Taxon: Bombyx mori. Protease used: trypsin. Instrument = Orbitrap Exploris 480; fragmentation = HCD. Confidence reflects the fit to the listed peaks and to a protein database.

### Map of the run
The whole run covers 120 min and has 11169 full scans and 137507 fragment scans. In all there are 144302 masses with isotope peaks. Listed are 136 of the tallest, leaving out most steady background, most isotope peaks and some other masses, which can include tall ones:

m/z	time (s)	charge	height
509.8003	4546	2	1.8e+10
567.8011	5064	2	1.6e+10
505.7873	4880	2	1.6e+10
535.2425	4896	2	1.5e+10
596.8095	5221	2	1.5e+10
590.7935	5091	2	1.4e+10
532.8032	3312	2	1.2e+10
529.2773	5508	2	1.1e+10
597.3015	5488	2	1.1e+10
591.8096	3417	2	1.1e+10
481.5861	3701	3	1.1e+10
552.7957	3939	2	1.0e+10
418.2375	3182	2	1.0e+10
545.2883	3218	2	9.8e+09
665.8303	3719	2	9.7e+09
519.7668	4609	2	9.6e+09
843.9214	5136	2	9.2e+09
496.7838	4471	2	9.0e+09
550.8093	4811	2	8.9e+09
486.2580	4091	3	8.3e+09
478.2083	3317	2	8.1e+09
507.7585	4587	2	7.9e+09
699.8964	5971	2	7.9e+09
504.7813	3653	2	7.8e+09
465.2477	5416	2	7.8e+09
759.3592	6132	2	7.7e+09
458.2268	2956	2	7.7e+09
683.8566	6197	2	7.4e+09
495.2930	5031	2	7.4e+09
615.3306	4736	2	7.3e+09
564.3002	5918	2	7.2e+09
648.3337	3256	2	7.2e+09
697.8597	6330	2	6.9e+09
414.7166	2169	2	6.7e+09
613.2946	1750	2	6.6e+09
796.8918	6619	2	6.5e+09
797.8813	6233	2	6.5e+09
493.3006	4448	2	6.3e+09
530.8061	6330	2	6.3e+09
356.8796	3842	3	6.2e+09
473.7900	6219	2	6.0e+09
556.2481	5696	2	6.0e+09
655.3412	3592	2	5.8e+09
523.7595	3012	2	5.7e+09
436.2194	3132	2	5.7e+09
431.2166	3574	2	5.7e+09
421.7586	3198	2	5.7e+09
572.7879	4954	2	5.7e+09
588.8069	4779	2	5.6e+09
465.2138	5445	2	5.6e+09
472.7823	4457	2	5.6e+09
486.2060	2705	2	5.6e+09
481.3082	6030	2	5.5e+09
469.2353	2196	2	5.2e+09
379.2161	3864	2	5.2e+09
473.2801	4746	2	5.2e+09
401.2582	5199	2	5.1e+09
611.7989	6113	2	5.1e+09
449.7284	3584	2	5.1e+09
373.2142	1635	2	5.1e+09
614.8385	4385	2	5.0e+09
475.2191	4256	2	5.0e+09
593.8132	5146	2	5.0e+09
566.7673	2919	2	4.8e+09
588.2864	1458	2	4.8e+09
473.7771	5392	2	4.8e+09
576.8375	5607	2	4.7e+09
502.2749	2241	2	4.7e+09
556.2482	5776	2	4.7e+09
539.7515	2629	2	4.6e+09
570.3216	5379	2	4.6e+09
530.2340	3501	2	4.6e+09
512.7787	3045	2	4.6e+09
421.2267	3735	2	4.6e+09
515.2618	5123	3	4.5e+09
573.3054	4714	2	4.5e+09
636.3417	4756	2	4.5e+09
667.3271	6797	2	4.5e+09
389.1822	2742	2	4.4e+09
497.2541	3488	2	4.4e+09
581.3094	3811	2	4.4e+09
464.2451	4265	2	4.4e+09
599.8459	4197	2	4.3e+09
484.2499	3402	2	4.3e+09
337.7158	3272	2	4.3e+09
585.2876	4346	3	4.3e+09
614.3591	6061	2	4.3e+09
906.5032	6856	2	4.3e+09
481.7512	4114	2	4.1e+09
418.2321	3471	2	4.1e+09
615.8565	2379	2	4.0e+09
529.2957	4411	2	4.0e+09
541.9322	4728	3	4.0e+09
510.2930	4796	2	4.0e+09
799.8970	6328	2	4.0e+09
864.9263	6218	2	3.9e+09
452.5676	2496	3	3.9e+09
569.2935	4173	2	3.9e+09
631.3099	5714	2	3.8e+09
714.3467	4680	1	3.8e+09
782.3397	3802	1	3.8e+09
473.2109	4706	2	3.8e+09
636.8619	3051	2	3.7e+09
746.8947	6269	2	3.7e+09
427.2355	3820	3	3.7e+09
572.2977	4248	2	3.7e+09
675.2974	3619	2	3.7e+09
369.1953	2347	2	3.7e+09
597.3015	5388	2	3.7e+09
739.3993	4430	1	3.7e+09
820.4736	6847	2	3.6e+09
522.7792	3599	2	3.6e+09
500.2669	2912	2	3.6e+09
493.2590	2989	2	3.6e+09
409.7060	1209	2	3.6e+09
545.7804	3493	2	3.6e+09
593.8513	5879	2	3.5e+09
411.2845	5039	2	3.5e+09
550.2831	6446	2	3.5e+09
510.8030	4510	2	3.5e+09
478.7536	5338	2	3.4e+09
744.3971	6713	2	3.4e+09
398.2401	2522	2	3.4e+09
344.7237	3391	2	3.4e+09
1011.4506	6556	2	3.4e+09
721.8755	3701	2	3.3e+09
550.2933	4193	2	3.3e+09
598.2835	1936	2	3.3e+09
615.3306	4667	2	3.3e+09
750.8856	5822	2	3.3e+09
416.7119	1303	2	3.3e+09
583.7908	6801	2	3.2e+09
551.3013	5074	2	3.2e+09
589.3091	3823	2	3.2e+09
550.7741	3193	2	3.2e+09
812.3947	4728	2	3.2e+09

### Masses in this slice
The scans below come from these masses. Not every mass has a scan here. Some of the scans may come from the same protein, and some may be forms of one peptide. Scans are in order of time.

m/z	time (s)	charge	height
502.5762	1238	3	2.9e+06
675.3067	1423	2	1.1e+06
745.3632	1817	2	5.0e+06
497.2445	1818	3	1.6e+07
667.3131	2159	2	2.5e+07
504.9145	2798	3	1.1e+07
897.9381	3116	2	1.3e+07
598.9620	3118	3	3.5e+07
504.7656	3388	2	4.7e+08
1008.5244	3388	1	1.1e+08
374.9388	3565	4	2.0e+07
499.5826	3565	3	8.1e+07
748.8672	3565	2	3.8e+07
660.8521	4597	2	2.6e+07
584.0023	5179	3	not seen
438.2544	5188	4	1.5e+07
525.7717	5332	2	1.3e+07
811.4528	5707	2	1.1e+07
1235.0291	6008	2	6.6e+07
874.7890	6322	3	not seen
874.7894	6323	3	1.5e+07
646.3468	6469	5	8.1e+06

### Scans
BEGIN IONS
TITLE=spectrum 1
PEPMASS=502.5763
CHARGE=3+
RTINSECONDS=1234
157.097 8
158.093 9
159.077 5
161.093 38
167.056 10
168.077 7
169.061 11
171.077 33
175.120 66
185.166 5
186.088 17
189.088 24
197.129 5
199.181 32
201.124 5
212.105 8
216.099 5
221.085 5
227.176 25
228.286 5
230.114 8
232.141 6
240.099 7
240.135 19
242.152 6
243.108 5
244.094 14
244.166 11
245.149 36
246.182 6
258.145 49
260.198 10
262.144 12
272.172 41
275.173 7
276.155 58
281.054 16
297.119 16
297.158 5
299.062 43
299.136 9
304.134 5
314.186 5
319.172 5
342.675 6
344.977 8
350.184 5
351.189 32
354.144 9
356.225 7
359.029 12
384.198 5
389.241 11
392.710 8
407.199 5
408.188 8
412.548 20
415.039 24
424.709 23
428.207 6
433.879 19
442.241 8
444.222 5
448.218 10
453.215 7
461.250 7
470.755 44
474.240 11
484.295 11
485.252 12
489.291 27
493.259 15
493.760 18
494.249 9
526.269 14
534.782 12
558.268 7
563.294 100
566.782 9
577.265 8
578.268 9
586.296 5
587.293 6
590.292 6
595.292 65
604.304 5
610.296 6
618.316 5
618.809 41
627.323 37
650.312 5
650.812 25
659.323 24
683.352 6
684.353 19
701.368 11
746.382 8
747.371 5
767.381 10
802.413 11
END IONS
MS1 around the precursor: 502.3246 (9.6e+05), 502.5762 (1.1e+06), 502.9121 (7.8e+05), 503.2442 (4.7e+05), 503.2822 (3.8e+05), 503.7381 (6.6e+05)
Peak identities: y1-NH3 = 158.093, a2 = 161.093, b2-H2O = 171.077, y1 = 175.120, b2 = 189.088, int GQG = 243.108, y4^2 = 245.149, b3-H2O = 299.136, int GVM[Oxidation] = 304.134, y6-NH3^2 = 342.675, y6^2 = 351.189, y7-CH4SO^2 = 392.710, y7^2 = 424.709, y8-CH4SO^2 = 442.241, y8^2 = 474.240, y4 = 489.291, y10-CH4SO^2 = 534.782, y10-NH3^2 = 558.268, y11-CH4SO^2 = 563.294, y10^2 = 566.782, y5-NH3 = 587.293, y11^2 = 595.292, y12-CH4SO^2 = 627.323, y12-H2O^2 = 650.312, y12-NH3^2 = 650.812, y12^2 = 659.323, y6 = 701.368
ID: STQGQGVM[Oxidation]PDGTRR
Match probability: 99%
Source protein: S-(hydroxymethyl)glutathione dehydrogenase (733095, A0A8R2QUW6)

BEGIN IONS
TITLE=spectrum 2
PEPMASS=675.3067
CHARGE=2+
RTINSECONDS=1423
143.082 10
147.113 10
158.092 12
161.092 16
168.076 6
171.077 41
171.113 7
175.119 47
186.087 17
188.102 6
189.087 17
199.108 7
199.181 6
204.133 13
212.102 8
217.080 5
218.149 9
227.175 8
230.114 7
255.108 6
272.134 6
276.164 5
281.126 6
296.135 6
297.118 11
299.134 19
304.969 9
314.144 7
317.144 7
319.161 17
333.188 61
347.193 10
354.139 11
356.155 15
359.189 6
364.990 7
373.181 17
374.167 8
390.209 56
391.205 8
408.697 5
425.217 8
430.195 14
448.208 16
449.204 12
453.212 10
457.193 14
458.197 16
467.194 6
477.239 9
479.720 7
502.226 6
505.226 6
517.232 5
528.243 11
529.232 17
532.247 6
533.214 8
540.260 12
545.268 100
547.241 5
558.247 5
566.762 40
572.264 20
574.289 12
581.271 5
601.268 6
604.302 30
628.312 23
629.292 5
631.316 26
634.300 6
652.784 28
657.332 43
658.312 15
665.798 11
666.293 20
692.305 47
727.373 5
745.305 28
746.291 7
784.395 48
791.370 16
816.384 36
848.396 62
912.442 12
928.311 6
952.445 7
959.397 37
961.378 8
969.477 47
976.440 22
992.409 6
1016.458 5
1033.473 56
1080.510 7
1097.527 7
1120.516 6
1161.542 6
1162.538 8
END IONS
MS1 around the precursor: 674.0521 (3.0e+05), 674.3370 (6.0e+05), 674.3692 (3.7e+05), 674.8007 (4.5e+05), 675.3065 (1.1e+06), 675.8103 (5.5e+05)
Against scan 1, the neutral mass is about 156.11 Da lighter. The peaks in common include that scan's b2 and y1. Shifted by that mass, divided by the ion's charge: scan 1's y4 to 333.188 (y3 here), y6 to 545.268 (y5 here), y11^2 to 517.232 (y10^2 here), y12^2 to 581.271 (y11^2 here).
Peak identities: y1-NH3 = 158.092, a2 = 161.092, b2-H2O = 171.077, y1 = 175.119, int QG = 186.087, b2 = 189.087, int TQ-H2O = 212.102, int TQ = 230.114, y2 = 276.164, b3-H2O = 299.134, int QGQ = 314.144, b3 = 317.144, y3 = 333.188, b4-H2O = 356.155, b4 = 374.167, y4 = 448.208, y9-H2O^2 = 479.720, b5 = 502.226, y10^2 = 517.232, y5-NH3 = 528.243, y5 = 545.268, y11-H2O^2 = 572.264, y11^2 = 581.271, b7 = 658.312, precursor-H2O^2 = 666.293, y6 = 692.305, y7-CH4SO = 727.373, y8-CH4SO = 784.395, y7 = 791.370, y8 = 848.396, y10-CH4SO = 969.477, y9 = 976.440, y10-NH3 = 1016.458, y10 = 1033.473, y11-CH4SO = 1097.527, y11 = 1161.542, y11 M+1 = 1162.538
ID: STQGQGVM[Oxidation]PDGTR
Match probability: 90%
Source protein: S-(hydroxymethyl)glutathione dehydrogenase (733095, A0A8R2QUW6)

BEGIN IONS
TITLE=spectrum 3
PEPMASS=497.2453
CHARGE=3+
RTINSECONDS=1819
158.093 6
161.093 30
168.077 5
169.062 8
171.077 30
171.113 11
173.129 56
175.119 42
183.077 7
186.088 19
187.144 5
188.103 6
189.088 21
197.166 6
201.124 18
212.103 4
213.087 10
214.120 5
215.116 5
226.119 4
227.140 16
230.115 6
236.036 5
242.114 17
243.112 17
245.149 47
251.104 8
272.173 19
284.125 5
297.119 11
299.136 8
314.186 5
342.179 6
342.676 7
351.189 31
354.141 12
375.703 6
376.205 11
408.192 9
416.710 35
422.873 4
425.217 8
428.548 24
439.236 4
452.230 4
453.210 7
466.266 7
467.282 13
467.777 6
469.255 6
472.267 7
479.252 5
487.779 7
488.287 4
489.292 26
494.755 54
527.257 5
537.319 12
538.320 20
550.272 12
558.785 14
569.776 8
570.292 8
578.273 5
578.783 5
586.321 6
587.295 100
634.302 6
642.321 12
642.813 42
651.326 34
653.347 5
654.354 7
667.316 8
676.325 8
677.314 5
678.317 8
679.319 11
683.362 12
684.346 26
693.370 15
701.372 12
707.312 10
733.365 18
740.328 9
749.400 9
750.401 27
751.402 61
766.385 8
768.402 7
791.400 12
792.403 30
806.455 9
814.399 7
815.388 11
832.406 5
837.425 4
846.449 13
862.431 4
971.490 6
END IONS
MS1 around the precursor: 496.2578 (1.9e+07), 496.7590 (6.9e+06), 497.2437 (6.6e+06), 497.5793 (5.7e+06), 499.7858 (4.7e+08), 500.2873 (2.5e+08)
Relative to scan 1, the neutral mass is about 15.99 Da lighter. The peaks in common include that scan's b2, y1, y4, y4^2, y6 and y6^2. Shifted by that mass, divided by the ion's charge: scan 1's y7^2 to 416.710, y10^2 to 558.785, y11^2 to 587.295, y12^2 to 651.326.
Peak identities: y1-NH3 = 158.093, a2 = 161.093, b2-H2O = 171.077, y1 = 175.119, int QG = 186.088, b2 = 189.088, int TQ-H2O = 212.103, int PD = 213.087, int TQ = 230.115, y4^2 = 245.149, b3-H2O = 299.136, int GQGV = 342.179, y6-NH3^2 = 342.676, y6^2 = 351.189, y7-NH3^2 = 408.192, y7^2 = 416.710, y4-NH3 = 472.267, y4 = 489.292, y9^2 = 494.755, int PDGTR = 527.257, y10-NH3^2 = 550.272, y10^2 = 558.785, y11-NH3^2 = 578.783, y11^2 = 587.295, y12-H2O^2 = 642.321, y12-NH3^2 = 642.813, y12^2 = 651.326, y6-H2O = 683.362, y6-NH3 = 684.346, y6 = 701.372, y7-H2O = 814.399, y7-NH3 = 815.388, y7 = 832.406
ID: STQGQGVMPDGTRR
Match probability: 99%
Source protein: S-(hydroxymethyl)glutathione dehydrogenase (733095, A0A8R2QUW6)

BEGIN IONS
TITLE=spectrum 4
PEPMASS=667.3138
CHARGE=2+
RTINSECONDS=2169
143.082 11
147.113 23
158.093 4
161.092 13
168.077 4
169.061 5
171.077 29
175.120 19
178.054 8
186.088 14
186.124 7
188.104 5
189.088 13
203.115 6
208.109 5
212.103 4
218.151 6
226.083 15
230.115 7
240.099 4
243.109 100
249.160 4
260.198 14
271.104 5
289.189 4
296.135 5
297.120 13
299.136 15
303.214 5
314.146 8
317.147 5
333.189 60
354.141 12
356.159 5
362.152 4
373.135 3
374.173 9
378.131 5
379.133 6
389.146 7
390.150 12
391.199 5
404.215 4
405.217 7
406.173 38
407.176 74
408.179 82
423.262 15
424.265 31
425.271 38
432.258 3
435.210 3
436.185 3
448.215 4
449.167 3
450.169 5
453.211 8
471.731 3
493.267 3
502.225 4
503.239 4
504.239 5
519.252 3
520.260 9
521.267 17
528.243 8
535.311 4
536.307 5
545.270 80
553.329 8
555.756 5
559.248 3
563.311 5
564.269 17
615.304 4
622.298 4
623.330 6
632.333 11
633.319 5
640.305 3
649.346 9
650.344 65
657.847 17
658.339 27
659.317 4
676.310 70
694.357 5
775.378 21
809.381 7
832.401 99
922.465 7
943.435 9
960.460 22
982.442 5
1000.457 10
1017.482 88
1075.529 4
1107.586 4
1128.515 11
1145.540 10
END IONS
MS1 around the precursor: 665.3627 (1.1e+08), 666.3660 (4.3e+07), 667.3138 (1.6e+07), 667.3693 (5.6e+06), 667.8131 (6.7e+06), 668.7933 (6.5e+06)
Against scan 2, the neutral mass is about 15.99 Da lighter. Shared peaks include that scan's b2, b3, b4, b5, y1, y3, y4 and y5. Shifted by that mass: scan 2's y6 to 676.310, y7 to 775.378, y8 to 832.401, y9 to 960.460, y10 to 1017.482.
Peak identities: y1-NH3 = 158.093, a2 = 161.092, b2-H2O = 171.077, y1 = 175.120, int QG = 186.088, b2 = 189.088, int TQ-H2O = 212.103, int TQ = 230.115, int GQG = 243.109, b3-H2O = 299.136, int QGQ = 314.146, b3 = 317.147, y3 = 333.189, b4-H2O = 356.159, b4 = 374.173, y4 = 448.215, y9-H2O^2 = 471.731, b5 = 502.225, y5-NH3 = 528.243, y5 = 545.270, b6 = 559.248, y11-H2O^2 = 564.269, b7-H2O = 640.305, y6 = 676.310, y7 = 775.378, y8 = 832.401, y9-NH3 = 943.435, y9 = 960.460, y10-NH3 = 1000.457, y10 = 1017.482, y11-NH3 = 1128.515, y11 = 1145.540
ID: STQGQGVMPDGTR
Match probability: 99%
Source protein: S-(hydroxymethyl)glutathione dehydrogenase (733095, A0A8R2QUW6)

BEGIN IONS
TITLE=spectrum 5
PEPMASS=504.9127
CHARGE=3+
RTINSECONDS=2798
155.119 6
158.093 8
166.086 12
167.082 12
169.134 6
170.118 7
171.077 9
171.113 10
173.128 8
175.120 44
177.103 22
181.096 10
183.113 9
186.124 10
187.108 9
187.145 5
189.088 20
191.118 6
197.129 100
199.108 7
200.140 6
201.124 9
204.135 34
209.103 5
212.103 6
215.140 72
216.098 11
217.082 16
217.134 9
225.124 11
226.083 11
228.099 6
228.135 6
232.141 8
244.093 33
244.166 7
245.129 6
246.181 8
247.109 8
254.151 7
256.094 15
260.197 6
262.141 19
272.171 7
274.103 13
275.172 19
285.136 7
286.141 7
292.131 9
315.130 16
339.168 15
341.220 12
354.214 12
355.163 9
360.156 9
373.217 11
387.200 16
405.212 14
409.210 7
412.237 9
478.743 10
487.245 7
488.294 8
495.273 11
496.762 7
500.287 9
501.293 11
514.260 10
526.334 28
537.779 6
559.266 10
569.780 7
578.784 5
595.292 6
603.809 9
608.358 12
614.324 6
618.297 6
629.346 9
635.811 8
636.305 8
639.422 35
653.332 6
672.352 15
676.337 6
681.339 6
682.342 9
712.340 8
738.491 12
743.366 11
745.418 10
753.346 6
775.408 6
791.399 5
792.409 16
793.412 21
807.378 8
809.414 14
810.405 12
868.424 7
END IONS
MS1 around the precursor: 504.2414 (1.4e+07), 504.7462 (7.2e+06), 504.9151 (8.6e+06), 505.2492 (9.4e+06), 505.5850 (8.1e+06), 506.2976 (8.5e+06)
Peak identities: y2-H2O = 186.124, y2-NH3 = 187.108, y2 = 204.135, a2 = 215.140, b2-H2O = 225.124, y3 = 275.172, int NEA = 315.130, b3-H2O = 339.168, y7^2 = 405.212, y4 = 412.237, y8^2 = 478.743, y5-CH4SO = 495.273, y9^2 = 514.260, y5 = 559.266, y10-H2O^2 = 569.780, y10^2 = 578.784, y11-CH4SO^2 = 603.809, y6-CH4SO = 608.358, y11^2 = 635.811, y6 = 672.352, y7-CH4SO = 745.418, y7 = 809.414
ID: EINEAFHLM[Oxidation]HAGK
Match probability: 99%
Source protein: S-(hydroxymethyl)glutathione dehydrogenase (733095, A0A8R2QUW6)

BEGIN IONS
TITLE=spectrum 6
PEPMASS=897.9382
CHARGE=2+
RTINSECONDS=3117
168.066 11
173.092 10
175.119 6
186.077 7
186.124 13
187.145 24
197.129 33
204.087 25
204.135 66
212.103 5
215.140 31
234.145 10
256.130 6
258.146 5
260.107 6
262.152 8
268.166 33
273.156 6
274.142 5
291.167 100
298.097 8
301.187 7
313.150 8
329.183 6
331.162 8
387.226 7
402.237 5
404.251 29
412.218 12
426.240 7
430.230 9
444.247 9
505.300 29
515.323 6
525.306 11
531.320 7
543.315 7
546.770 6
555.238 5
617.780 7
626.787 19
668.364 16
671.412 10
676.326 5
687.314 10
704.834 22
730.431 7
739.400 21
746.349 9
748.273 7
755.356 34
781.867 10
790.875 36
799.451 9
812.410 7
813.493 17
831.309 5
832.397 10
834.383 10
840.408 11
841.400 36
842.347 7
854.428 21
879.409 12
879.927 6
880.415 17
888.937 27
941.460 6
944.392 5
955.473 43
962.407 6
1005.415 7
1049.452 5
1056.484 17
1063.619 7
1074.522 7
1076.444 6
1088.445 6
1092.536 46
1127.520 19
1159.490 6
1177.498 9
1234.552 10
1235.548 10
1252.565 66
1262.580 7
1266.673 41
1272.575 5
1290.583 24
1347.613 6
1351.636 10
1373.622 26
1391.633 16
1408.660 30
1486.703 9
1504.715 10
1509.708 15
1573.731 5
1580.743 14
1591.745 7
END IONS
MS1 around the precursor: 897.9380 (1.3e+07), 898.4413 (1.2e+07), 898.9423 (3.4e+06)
Peak identities: int TA = 173.092, y2-H2O = 186.124, a2 = 187.145, b2-H2O = 197.129, y2 = 204.135, b2 = 215.140, int TGV = 258.146, int VC[Carbamidomethyl] = 260.107, b3-H2O = 268.166, y3-H2O = 273.156, y3-NH3 = 274.142, y3 = 291.167, int C[Carbamidomethyl]H = 298.097, int ATGV = 329.183, int TATG = 331.162, b4 = 387.226, y4 = 404.251, b5-H2O = 426.240, b5 = 444.247, y5 = 505.300, a6 = 515.323, b6-H2O = 525.306, b6 = 543.315, y10^2 = 546.770, y11-H2O^2 = 617.780, y11^2 = 626.787, y6 = 668.364, y12^2 = 676.326, b13-H2O^2 = 687.314, y13^2 = 704.834, y7 = 739.400, y14-H2O^2 = 746.349, y14^2 = 755.356, y15-H2O^2 = 781.867, y15^2 = 790.875, a8 = 812.410, y16-H2O^2 = 832.397, b8 = 840.408, y16^2 = 841.400, y8 = 854.428, precursor-H2O^2 = 888.937, b9 = 941.460, y9 = 955.473, b10 = 1056.484, y10-H2O = 1074.522, y10 = 1092.536, b11 = 1127.520, y11-H2O = 1234.552, y11-NH3 = 1235.548, y11 = 1252.565, a12 = 1262.580, b12-H2O = 1272.575, b12 = 1290.583, y12 = 1351.636, b13-H2O = 1373.622, b13 = 1391.633, y13 = 1408.660, b14-H2O = 1486.703, b14 = 1504.715, y14 = 1509.708, b15-H2O = 1573.731, y15 = 1580.743, b15 = 1591.745
ID: ITATGVC[Carbamidomethyl]HTDAYTLSGK
Match probability: 99%
Source protein: S-(hydroxymethyl)glutathione dehydrogenase (733095, A0A8R2QUW6)

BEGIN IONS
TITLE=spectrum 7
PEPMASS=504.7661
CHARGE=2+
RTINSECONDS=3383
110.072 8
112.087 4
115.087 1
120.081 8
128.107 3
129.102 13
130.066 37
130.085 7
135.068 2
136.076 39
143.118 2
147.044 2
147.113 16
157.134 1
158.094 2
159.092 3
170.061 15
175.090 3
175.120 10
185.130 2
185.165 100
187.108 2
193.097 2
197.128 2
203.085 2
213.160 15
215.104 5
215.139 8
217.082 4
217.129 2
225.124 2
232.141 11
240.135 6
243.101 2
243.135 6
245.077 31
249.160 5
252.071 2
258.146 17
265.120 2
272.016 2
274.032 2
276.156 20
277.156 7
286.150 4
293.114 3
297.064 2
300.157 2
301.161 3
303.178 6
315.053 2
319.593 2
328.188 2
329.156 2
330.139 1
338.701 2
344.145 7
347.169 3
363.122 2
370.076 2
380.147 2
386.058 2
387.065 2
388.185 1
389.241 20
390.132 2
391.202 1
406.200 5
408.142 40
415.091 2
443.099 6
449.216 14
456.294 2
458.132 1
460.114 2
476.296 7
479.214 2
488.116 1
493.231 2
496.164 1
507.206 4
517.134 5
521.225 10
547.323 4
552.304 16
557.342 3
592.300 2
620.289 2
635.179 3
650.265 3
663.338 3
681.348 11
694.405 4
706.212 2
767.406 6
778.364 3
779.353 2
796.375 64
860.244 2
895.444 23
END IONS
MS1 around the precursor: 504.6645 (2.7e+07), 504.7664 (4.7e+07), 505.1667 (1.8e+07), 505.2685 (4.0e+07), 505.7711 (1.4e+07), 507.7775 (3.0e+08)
Peak identities: y1-H2O = 129.102, y1-NH3 = 130.085, imm(Y) = 136.076, y1 = 147.113, a2 = 185.165, int VD-CO = 187.108, b2 = 213.160, int VD = 215.104, int LE-CO = 215.139, int DE-CO = 217.082, int LE-H2O = 225.124, int LE = 243.135, int DE = 245.077, int YL-CO = 249.160, y2-H2O = 258.146, int EY-CO = 265.120, y2 = 276.156, int YL = 277.156, int EY = 293.114, b3 = 328.188, int VDE = 344.145, int EYL-H2O = 388.185, y3 = 389.241, int DEY-H2O = 390.132, int EYL = 406.200, int DEY = 408.142, int VDEY = 507.206, int DEYL = 521.225, y4 = 552.304, a5 = 592.300, b5 = 620.289, y5-H2O = 663.338, y5 = 681.348, y6-H2O = 778.364, y6-NH3 = 779.353, y6 = 796.375, y7 = 895.444
ID: LVDEYLEK
Match probability: 99%
Source protein: S-(hydroxymethyl)glutathione dehydrogenase (733095, A0A8R2QUW6)

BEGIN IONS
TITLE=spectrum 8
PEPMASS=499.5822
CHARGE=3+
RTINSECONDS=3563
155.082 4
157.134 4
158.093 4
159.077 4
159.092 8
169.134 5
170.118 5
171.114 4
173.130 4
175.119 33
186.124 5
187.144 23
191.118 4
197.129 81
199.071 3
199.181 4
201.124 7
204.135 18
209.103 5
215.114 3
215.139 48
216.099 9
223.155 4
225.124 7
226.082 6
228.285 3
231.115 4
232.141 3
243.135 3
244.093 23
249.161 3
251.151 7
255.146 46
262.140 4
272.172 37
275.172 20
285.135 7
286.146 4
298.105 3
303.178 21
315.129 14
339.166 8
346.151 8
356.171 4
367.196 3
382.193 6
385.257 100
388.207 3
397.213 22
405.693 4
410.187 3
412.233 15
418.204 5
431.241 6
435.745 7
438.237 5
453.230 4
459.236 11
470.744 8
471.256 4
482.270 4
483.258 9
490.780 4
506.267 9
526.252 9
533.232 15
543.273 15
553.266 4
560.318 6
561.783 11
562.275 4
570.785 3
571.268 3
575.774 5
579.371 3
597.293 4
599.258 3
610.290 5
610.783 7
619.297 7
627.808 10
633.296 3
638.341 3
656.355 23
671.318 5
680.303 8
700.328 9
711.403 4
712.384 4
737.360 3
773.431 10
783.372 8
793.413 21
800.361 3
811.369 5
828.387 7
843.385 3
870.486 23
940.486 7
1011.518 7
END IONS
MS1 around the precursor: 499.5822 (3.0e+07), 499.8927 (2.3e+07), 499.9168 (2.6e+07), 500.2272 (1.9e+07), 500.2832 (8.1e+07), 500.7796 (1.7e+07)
Compared with scan 5, the neutral mass is about 15.99 Da lighter. Shared peaks include scan 5's y2, y3 and y4. Shifted by that mass, divided by the ion's charge: scan 5's y5 to 543.273, y6 to 656.355, y7 to 793.413, y7^2 to 397.213, y8^2 to 470.744.
Peak identities: y2-H2O = 186.124, y2 = 204.135, a2 = 215.139, b2-H2O = 225.124, b2 = 243.135, y3 = 275.172, int NEA = 315.129, b3-H2O = 339.166, int AFH = 356.171, int HLM = 382.193, y7^2 = 397.213, y4 = 412.233, int LMHA = 453.230, y8^2 = 470.744, y9^2 = 506.267, y5-NH3 = 526.252, y5 = 543.273, y10-H2O^2 = 561.783, y10-NH3^2 = 562.275, y10^2 = 570.785, y11-NH3^2 = 619.297, y11^2 = 627.808, y6 = 656.355, y7 = 793.413, y8 = 940.486, y9 = 1011.518
ID: EINEAFHLMHAGK
Match probability: 99%
Source protein: S-(hydroxymethyl)glutathione dehydrogenase (733095, A0A8R2QUW6)

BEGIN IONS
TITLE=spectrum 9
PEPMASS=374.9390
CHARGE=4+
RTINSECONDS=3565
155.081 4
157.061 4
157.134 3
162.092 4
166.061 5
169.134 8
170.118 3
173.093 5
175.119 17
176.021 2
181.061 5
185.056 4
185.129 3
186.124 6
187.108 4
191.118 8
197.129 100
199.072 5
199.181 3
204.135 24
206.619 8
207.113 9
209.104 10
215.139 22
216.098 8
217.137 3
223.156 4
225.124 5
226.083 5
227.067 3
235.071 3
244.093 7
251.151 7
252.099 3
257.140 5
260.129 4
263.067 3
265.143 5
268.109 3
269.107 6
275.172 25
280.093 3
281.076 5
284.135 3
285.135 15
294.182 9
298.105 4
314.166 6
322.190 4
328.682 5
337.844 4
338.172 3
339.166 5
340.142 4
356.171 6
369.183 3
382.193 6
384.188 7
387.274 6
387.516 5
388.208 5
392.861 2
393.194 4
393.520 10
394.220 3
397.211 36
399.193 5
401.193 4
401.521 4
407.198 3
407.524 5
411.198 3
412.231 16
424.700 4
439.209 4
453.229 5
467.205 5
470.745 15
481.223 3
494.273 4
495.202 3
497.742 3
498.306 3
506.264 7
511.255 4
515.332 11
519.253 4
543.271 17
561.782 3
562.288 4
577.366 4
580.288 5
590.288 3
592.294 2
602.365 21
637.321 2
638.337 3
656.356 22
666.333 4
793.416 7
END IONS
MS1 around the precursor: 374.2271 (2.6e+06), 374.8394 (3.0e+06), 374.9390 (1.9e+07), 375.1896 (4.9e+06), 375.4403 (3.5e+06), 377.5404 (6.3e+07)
Same neutral mass as scan 8, in a different charge state and at about the same time. Shared peaks include that scan's y3, y4, y5, y6, y7, y7^2, y8^2 and y9^2.
Peak identities: y2-H2O = 186.124, y2-NH3 = 187.108, y2 = 204.135, y4^2 = 206.619, a2 = 215.139, b2-H2O = 225.124, y7^3 = 265.143, y3 = 275.172, y8^3 = 314.166, y6^2 = 328.682, y9^3 = 337.844, b3-H2O = 339.166, int MHA = 340.142, int AFH = 356.171, int HLM = 382.193, y4-H2O = 394.220, y7^2 = 397.211, y4 = 412.231, int LMHA = 453.229, y8^2 = 470.745, y9^2 = 506.264, int HLMH = 519.253, y5 = 543.271, y10-H2O^2 = 561.782, y6 = 656.356, y7 = 793.416
ID: EINEAFHLMHAGK
Match probability: 98%
Source protein: S-(hydroxymethyl)glutathione dehydrogenase (733095, A0A8R2QUW6)

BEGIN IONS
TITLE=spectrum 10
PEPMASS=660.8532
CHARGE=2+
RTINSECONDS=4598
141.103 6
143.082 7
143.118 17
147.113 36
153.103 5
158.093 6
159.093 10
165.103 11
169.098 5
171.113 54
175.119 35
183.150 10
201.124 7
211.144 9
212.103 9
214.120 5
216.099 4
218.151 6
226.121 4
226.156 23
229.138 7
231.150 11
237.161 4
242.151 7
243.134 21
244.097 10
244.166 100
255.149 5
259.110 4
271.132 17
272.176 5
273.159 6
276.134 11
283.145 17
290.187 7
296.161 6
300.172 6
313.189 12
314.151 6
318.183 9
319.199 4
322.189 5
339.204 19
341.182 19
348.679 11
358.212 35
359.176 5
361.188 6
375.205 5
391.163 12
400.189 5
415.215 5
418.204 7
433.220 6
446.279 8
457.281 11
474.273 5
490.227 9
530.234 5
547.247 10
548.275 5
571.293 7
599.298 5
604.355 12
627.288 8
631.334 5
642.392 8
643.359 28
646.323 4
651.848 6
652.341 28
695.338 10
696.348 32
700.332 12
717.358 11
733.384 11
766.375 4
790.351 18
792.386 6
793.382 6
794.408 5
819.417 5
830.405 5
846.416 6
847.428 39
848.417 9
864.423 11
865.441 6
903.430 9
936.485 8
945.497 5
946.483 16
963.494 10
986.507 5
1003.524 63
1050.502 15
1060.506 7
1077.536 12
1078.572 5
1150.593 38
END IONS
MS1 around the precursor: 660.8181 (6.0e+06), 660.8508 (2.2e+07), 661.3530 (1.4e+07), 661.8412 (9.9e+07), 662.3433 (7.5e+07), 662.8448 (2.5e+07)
Peak identities: a1 = 143.118, y1 = 147.113, b1 = 171.113, int NP = 212.103, int VN = 214.120, y2-H2O = 226.156, y2 = 244.166, a2 = 290.187, b2-H2O = 300.172, b2 = 318.183, y3-NH3 = 341.182, y3 = 358.212, b6^2 = 359.176, int FVN = 361.188, b3 = 375.205, int NEF = 391.163, y7-H2O^2 = 415.215, a4 = 446.279, y4 = 457.281, b4 = 474.273, int VNEF = 490.227, b5-NH3 = 571.293, y5 = 604.355, precursor-H2O^2 = 651.848, precursor-NH3^2 = 652.341, b6-NH3 = 700.332, b6 = 717.358, y6 = 733.384, y7-NH3 = 830.405, b7-H2O = 846.416, y7 = 847.428, b7 = 864.423, b8-H2O = 945.497, y8 = 946.483, b8 = 963.494, y9-NH3 = 986.507, y9 = 1003.524, b9-NH3 = 1060.506, b9 = 1077.536, y10 = 1150.593
ID: [Acetyl]-KFGVNEFVNPK
Match probability: 90%
Source protein: S-(hydroxymethyl)glutathione dehydrogenase (733095, A0A8R2QUW6)

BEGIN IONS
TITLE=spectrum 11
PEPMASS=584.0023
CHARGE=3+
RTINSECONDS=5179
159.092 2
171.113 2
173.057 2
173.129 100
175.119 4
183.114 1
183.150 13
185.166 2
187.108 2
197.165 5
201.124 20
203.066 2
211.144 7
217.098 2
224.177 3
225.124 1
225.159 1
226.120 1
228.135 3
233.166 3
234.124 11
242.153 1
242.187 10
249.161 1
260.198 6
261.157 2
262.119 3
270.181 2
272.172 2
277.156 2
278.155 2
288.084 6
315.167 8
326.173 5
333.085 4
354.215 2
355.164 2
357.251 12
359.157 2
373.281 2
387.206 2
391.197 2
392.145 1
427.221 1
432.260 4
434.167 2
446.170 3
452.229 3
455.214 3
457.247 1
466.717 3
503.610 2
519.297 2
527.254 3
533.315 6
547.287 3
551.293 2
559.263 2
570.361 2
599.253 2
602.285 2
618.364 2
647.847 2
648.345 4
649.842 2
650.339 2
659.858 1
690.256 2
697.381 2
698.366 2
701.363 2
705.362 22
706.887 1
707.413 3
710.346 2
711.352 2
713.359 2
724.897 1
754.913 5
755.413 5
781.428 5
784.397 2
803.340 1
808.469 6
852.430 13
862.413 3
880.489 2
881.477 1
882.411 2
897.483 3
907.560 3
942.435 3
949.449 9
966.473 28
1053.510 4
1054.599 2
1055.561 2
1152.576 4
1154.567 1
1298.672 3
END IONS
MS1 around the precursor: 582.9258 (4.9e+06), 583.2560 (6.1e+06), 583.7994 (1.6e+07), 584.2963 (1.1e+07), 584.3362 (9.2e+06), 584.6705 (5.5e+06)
Peak identities: b2-H2O = 224.177, b2-NH3 = 225.159, b2 = 242.187, y2 = 260.198, y6^2 = 354.215, y3 = 357.251, y13^3 = 503.610, y9-NH3^2 = 519.297, y5 = 570.361, b11^2 = 647.847, y11^2 = 649.842, y11^2 M+1 = 650.339, b12^2 = 697.381, y6 = 707.413, y13^2 = 754.913, y13^2 M+1 = 755.413, y7 = 808.469, y9 = 1054.599, y11 = 1298.672
ID: KLPLDEFVTHNVPLK
Match probability: 90%
Source protein: S-(hydroxymethyl)glutathione dehydrogenase (733095, A0A8R2QUW6)

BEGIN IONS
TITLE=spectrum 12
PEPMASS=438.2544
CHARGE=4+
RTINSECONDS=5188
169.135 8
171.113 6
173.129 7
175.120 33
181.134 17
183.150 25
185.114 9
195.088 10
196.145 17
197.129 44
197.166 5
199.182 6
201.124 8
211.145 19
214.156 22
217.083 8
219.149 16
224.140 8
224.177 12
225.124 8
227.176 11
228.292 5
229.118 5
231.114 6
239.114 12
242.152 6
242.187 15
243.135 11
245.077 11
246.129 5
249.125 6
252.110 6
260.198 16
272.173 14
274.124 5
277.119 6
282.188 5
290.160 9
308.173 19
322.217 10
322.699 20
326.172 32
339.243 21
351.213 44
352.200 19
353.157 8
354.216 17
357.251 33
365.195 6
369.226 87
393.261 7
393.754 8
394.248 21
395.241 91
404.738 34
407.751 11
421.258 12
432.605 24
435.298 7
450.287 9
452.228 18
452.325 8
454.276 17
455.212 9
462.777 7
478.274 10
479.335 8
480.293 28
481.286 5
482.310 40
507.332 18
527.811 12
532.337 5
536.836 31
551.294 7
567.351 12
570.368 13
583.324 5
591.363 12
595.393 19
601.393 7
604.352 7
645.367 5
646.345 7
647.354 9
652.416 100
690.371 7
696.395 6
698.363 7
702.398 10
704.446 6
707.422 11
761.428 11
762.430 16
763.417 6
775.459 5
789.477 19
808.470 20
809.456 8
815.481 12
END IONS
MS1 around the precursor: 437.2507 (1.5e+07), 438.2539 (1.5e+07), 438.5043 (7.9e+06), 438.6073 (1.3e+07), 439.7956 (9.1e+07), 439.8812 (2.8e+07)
The same neutral mass as scan 11, in a different charge state and at about the same time. Recurring here: that scan's b2, y2, y3, y5, y6, y6^2 and y7.
Peak identities: b2-H2O = 224.177, b2 = 242.187, y2 = 260.198, b3-NH3 = 322.217, b3 = 339.243, y6^2 = 354.216, y3 = 357.251, y7^2 = 404.738, b4-NH3 = 435.298, b4 = 452.325, y8^2 = 454.276, y9^2 = 527.811, b5 = 567.351, y5 = 570.368, y10-H2O^2 = 583.324, b6 = 696.395, y6 = 707.422, y7 = 808.470
ID: KLPLDEFVTHNVPLK
Match probability: 99%
Source protein: S-(hydroxymethyl)glutathione dehydrogenase (733095, A0A8R2QUW6)
Likely interfering peptide: QLLGIHGLLPPR [z=3] - y1 = 175.120, b2 = 242.152, y2 = 272.173, y3 = 369.226, y4 = 482.310, y5 = 595.393, y6 = 652.416, y7 = 789.477

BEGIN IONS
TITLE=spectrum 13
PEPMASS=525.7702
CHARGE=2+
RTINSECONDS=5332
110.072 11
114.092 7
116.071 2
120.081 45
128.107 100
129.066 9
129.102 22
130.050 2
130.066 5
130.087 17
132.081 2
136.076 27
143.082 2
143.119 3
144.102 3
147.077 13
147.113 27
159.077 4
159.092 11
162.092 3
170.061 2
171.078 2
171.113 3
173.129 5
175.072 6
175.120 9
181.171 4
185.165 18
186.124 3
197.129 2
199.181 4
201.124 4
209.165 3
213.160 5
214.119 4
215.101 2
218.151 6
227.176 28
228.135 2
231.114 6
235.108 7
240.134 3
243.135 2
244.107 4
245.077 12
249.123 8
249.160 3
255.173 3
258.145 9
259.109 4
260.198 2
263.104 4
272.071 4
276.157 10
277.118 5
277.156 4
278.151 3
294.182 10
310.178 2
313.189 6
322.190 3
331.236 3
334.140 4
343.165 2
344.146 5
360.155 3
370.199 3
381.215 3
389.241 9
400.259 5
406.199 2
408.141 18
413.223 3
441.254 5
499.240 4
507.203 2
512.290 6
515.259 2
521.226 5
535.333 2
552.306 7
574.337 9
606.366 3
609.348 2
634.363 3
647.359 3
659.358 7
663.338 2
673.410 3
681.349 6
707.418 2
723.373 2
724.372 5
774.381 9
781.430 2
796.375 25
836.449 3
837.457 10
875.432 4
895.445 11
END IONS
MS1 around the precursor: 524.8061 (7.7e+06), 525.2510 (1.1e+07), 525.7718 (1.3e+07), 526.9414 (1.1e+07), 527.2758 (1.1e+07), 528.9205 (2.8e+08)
Relative to scan 7, the neutral mass is about 42.01 Da heavier. Shared peaks include that scan's y1, y2, y3, y4, y5, y6 and y7. Shifted by that mass: scan 7's b2 to 255.173, b3 to 370.199.
Peak identities: a1 = 128.107, y1-H2O = 129.102, y1-NH3 = 130.087, imm(Y) = 136.076, y1 = 147.113, a2 = 227.176, b2 = 255.173, y2-H2O = 258.145, y2 = 276.157, int VDE = 344.146, b3 = 370.199, y3 = 389.241, int EYL = 406.199, int DEY = 408.141, b4 = 499.240, int DEYL = 521.226, y4 = 552.306, y5-H2O = 663.338, y5 = 681.349, y6 = 796.375, y7 = 895.445
ID: [Acetyl]-LVDEYLEK
Match probability: 90%
Source protein: S-(hydroxymethyl)glutathione dehydrogenase (733095, A0A8R2QUW6)

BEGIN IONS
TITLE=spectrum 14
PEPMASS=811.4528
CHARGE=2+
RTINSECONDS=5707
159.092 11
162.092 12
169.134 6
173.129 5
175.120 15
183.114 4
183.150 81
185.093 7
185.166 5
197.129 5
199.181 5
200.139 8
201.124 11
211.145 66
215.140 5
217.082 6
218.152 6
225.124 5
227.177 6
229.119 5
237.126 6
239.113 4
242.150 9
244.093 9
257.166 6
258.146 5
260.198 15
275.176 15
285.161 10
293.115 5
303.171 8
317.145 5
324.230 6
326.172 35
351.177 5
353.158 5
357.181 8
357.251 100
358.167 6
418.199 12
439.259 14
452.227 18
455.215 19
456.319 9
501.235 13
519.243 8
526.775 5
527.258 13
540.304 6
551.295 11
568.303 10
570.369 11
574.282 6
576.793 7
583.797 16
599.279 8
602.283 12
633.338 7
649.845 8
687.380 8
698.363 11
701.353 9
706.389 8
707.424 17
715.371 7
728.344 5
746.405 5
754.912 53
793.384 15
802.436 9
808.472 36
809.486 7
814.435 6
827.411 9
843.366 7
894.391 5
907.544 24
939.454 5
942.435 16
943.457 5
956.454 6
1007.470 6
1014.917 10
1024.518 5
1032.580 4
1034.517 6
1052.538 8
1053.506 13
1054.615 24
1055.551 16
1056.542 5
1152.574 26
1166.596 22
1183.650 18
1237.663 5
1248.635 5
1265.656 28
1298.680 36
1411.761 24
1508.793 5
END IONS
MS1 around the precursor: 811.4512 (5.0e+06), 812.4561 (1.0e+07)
Against scan 11, this peptide measures about 128.09 Da lighter. Shared peaks include scan 11's y3, y5, y6, y7, y9, y11, y11^2 and y13^2. Shifted by that mass, divided by the ion's charge: scan 11's b11^2 to 583.797 (b10^2 here), b12^2 to 633.338 (b11^2 here).
Peak identities: int VP-CO = 169.134, int VT-CO = 173.129, int VT-H2O = 183.114, a2 = 183.150, int VP = 197.129, int VT = 201.124, b2 = 211.145, int LD = 229.119, int TH = 239.113, y2 = 260.198, b3 = 324.230, int PLD = 326.172, int HNV = 351.177, int THN = 353.158, y3 = 357.251, b4 = 439.259, int VTHN = 452.227, int PLDE = 455.215, y4 = 456.319, b9^2 = 526.775, a5 = 540.304, b5 = 568.303, y5 = 570.369, b10^2 = 583.797, int PLDEF = 602.283, b11^2 = 633.338, y11^2 = 649.845, int PLDEFV = 701.353, y12^2 = 706.389, y6 = 707.424, b6 = 715.371, y13-NH3^2 = 746.405, y13^2 = 754.912, y7 = 808.472, b7 = 814.435, y8 = 907.544, b9 = 1052.538, y9 = 1054.615, b10 = 1166.596, y10 = 1183.650, a11 = 1237.663, b11-NH3 = 1248.635, b11 = 1265.656, y11 = 1298.680, y12 = 1411.761
ID: LPLDEFVTHNVPLK
Match probability: 99%
Source protein: S-(hydroxymethyl)glutathione dehydrogenase (733095, A0A8R2QUW6)

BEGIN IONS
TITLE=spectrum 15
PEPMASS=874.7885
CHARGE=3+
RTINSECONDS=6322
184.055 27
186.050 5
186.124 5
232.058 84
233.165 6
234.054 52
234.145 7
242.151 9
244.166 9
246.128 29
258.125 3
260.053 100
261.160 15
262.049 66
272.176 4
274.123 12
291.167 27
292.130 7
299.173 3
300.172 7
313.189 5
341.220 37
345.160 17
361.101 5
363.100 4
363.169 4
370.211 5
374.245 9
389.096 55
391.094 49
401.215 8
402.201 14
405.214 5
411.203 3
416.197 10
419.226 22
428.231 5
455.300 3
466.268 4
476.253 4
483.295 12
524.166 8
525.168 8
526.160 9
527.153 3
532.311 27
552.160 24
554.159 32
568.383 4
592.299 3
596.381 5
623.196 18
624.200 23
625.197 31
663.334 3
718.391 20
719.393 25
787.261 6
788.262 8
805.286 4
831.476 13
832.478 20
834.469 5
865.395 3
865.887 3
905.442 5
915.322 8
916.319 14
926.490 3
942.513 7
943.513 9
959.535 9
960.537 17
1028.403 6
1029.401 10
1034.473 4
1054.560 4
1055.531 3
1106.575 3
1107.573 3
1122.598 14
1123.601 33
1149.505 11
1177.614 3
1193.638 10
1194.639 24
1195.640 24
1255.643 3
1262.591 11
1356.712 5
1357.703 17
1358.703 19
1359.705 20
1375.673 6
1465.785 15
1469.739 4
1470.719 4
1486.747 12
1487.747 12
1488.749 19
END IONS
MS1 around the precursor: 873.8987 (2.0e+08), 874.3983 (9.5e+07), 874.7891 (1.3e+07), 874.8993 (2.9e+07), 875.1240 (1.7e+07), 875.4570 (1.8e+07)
Peak identities: y2 = 244.166, a2 = 246.128, b2 = 274.123, y3 = 341.220, b3 = 345.160, b4 = 416.197, y8 = 926.490, y19^2 = 1054.560, y9 = 1055.531, y11 = 1255.643, y13 = 1465.785
ID: C[Carbamidomethyl]LAAVAWEAGKPLSIEEIEVDPPK
Match probability: 90%
Source protein: S-(hydroxymethyl)glutathione dehydrogenase (733095, A0A8R2QUW6)

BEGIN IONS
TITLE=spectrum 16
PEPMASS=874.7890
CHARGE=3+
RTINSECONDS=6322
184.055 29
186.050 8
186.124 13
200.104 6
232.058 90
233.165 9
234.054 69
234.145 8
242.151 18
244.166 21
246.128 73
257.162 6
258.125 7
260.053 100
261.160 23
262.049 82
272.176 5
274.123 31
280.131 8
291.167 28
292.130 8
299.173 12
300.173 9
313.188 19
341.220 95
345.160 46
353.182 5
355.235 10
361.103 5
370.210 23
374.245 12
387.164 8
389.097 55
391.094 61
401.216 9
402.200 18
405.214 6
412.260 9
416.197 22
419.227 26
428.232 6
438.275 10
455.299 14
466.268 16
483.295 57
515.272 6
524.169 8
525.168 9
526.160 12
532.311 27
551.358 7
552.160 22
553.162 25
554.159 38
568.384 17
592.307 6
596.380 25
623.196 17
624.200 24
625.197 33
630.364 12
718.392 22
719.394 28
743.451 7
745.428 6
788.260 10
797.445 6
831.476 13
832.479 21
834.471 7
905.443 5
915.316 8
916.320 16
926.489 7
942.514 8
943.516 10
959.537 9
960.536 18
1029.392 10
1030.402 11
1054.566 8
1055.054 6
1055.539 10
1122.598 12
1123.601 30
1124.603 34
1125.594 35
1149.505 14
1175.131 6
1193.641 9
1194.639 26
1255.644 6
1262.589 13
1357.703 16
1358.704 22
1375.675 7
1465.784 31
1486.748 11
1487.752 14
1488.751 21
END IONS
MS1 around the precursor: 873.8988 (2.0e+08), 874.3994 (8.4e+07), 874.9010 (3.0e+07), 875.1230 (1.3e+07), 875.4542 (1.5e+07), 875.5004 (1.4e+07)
Same precursor as scan 15 and at about the same time. Recurring here: scan 15's b3, b4, y2, y3, y8, y9, y11 and y13.
Peak identities: y2 = 244.166, a2 = 246.128, b2 = 274.123, y3 = 341.220, b3 = 345.160, b4 = 416.197, b5 = 515.272, y7 = 797.445, y8 = 926.489, y9 = 1055.539, y22^2 = 1175.131, y11 = 1255.644, y13 = 1465.784
ID: C[Carbamidomethyl]LAAVAWEAGKPLSIEEIEVDPPK
Match probability: 90%
Source protein: S-(hydroxymethyl)glutathione dehydrogenase (733095, A0A8R2QUW6)

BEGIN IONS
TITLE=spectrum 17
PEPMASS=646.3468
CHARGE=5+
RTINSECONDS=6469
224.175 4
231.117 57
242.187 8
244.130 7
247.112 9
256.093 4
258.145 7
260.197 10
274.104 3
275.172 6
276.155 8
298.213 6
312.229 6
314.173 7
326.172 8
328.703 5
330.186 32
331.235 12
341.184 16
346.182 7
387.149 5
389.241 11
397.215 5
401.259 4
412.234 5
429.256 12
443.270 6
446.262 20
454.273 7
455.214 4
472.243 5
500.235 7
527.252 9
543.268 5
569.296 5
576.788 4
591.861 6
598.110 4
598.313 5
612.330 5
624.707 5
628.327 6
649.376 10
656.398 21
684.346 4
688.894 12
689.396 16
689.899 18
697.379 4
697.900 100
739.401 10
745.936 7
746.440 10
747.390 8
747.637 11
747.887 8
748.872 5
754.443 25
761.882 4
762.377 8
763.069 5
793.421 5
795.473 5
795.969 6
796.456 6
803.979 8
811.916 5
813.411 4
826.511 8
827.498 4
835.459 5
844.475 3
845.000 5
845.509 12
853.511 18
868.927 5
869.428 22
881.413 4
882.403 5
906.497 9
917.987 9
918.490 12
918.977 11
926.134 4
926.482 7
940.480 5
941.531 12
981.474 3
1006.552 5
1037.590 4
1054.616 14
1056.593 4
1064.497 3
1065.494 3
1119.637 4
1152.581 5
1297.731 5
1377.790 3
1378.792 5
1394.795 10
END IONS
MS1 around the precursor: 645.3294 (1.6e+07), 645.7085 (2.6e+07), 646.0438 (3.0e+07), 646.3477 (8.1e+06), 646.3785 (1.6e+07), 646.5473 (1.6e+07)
Relative to scan 9, this peptide measures about 1730.97 Da heavier. Shared peaks include scan 9's y3, y4, y5, y7 and y7^2.
Peak identities: b2-H2O = 224.175, b2 = 242.187, y3-NH3 = 258.145, y3 = 275.172, y7^2 = 397.215, y4 = 412.234, y5 = 543.268, y26^5 = 598.110, y26^5 M+1 = 598.313, y16^3 = 612.330, y12^2 = 684.346, b12^2 = 697.379, y13^2 = 748.872, y7 = 793.421, y16^2 = 917.987, y16^2 M+1 = 918.490, y24^3 = 926.134, y8 = 940.480
ID: KLPLDEFVTHNVPLKEINEAFHLMHAGK
Match probability: 90%
Source protein: S-(hydroxymethyl)glutathione dehydrogenase (733095, A0A8R2QUW6)
Likely interfering peptide: MVVVLPDKIDGLPAVLEK [z=3] - b2 = 231.117, y2 = 276.155, b3 = 330.186, y3 = 389.241, b4 = 429.256, y6 = 656.398, y9 = 941.531, y10 = 1054.616, y12 = 1297.731, b13 = 1377.790, y13 = 1394.795

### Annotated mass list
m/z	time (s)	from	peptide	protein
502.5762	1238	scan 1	STQGQGVM[Oxidation]PDGTRR	S-(hydroxymethyl)glutathione dehydrogenase (A0A8R2QUW6)
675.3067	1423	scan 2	STQGQGVM[Oxidation]PDGTR	S-(hydroxymethyl)glutathione dehydrogenase (A0A8R2QUW6)
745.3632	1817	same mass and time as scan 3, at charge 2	STQGQGVMPDGTRR	S-(hydroxymethyl)glutathione dehydrogenase (A0A8R2QUW6)
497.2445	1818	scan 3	STQGQGVMPDGTRR	S-(hydroxymethyl)glutathione dehydrogenase (A0A8R2QUW6)
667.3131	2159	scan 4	STQGQGVMPDGTR	S-(hydroxymethyl)glutathione dehydrogenase (A0A8R2QUW6)
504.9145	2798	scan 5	EINEAFHLM[Oxidation]HAGK	S-(hydroxymethyl)glutathione dehydrogenase (A0A8R2QUW6)
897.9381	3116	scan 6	ITATGVC[Carbamidomethyl]HTDAYTLSGK	S-(hydroxymethyl)glutathione dehydrogenase (A0A8R2QUW6)
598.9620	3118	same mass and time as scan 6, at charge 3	ITATGVC[Carbamidomethyl]HTDAYTLSGK	S-(hydroxymethyl)glutathione dehydrogenase (A0A8R2QUW6)
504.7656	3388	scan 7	LVDEYLEK	S-(hydroxymethyl)glutathione dehydrogenase (A0A8R2QUW6)
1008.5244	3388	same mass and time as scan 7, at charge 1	LVDEYLEK	S-(hydroxymethyl)glutathione dehydrogenase (A0A8R2QUW6)
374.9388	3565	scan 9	EINEAFHLMHAGK	S-(hydroxymethyl)glutathione dehydrogenase (A0A8R2QUW6)
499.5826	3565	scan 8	EINEAFHLMHAGK	S-(hydroxymethyl)glutathione dehydrogenase (A0A8R2QUW6)
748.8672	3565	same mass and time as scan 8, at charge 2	EINEAFHLMHAGK	S-(hydroxymethyl)glutathione dehydrogenase (A0A8R2QUW6)
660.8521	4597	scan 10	[Acetyl]-KFGVNEFVNPK	S-(hydroxymethyl)glutathione dehydrogenase (A0A8R2QUW6)
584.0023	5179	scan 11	KLPLDEFVTHNVPLK	S-(hydroxymethyl)glutathione dehydrogenase (A0A8R2QUW6)
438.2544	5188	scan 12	KLPLDEFVTHNVPLK	S-(hydroxymethyl)glutathione dehydrogenase (A0A8R2QUW6)
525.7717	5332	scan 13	[Acetyl]-LVDEYLEK	S-(hydroxymethyl)glutathione dehydrogenase (A0A8R2QUW6)
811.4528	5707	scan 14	LPLDEFVTHNVPLK	S-(hydroxymethyl)glutathione dehydrogenase (A0A8R2QUW6)
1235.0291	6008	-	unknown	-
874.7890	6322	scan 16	C[Carbamidomethyl]LAAVAWEAGKPLSIEEIEVDPPK	S-(hydroxymethyl)glutathione dehydrogenase (A0A8R2QUW6)
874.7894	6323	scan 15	C[Carbamidomethyl]LAAVAWEAGKPLSIEEIEVDPPK	S-(hydroxymethyl)glutathione dehydrogenase (A0A8R2QUW6)
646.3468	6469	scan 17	KLPLDEFVTHNVPLKEINEAFHLMHAGK	S-(hydroxymethyl)glutathione dehydrogenase (A0A8R2QUW6)

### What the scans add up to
- Scans 1, 2, 3, 4, 5, 6, 7, 8, 9, 10, 11, 12, 13, 14, 15, 16 and 17: 10 peptides of S-(hydroxymethyl)glutathione dehydrogenase (733095, A0A8R2QUW6). These scans cover residues 21-44, 52-68, 129-142, 247-257 and 344-379 of its 387 residues.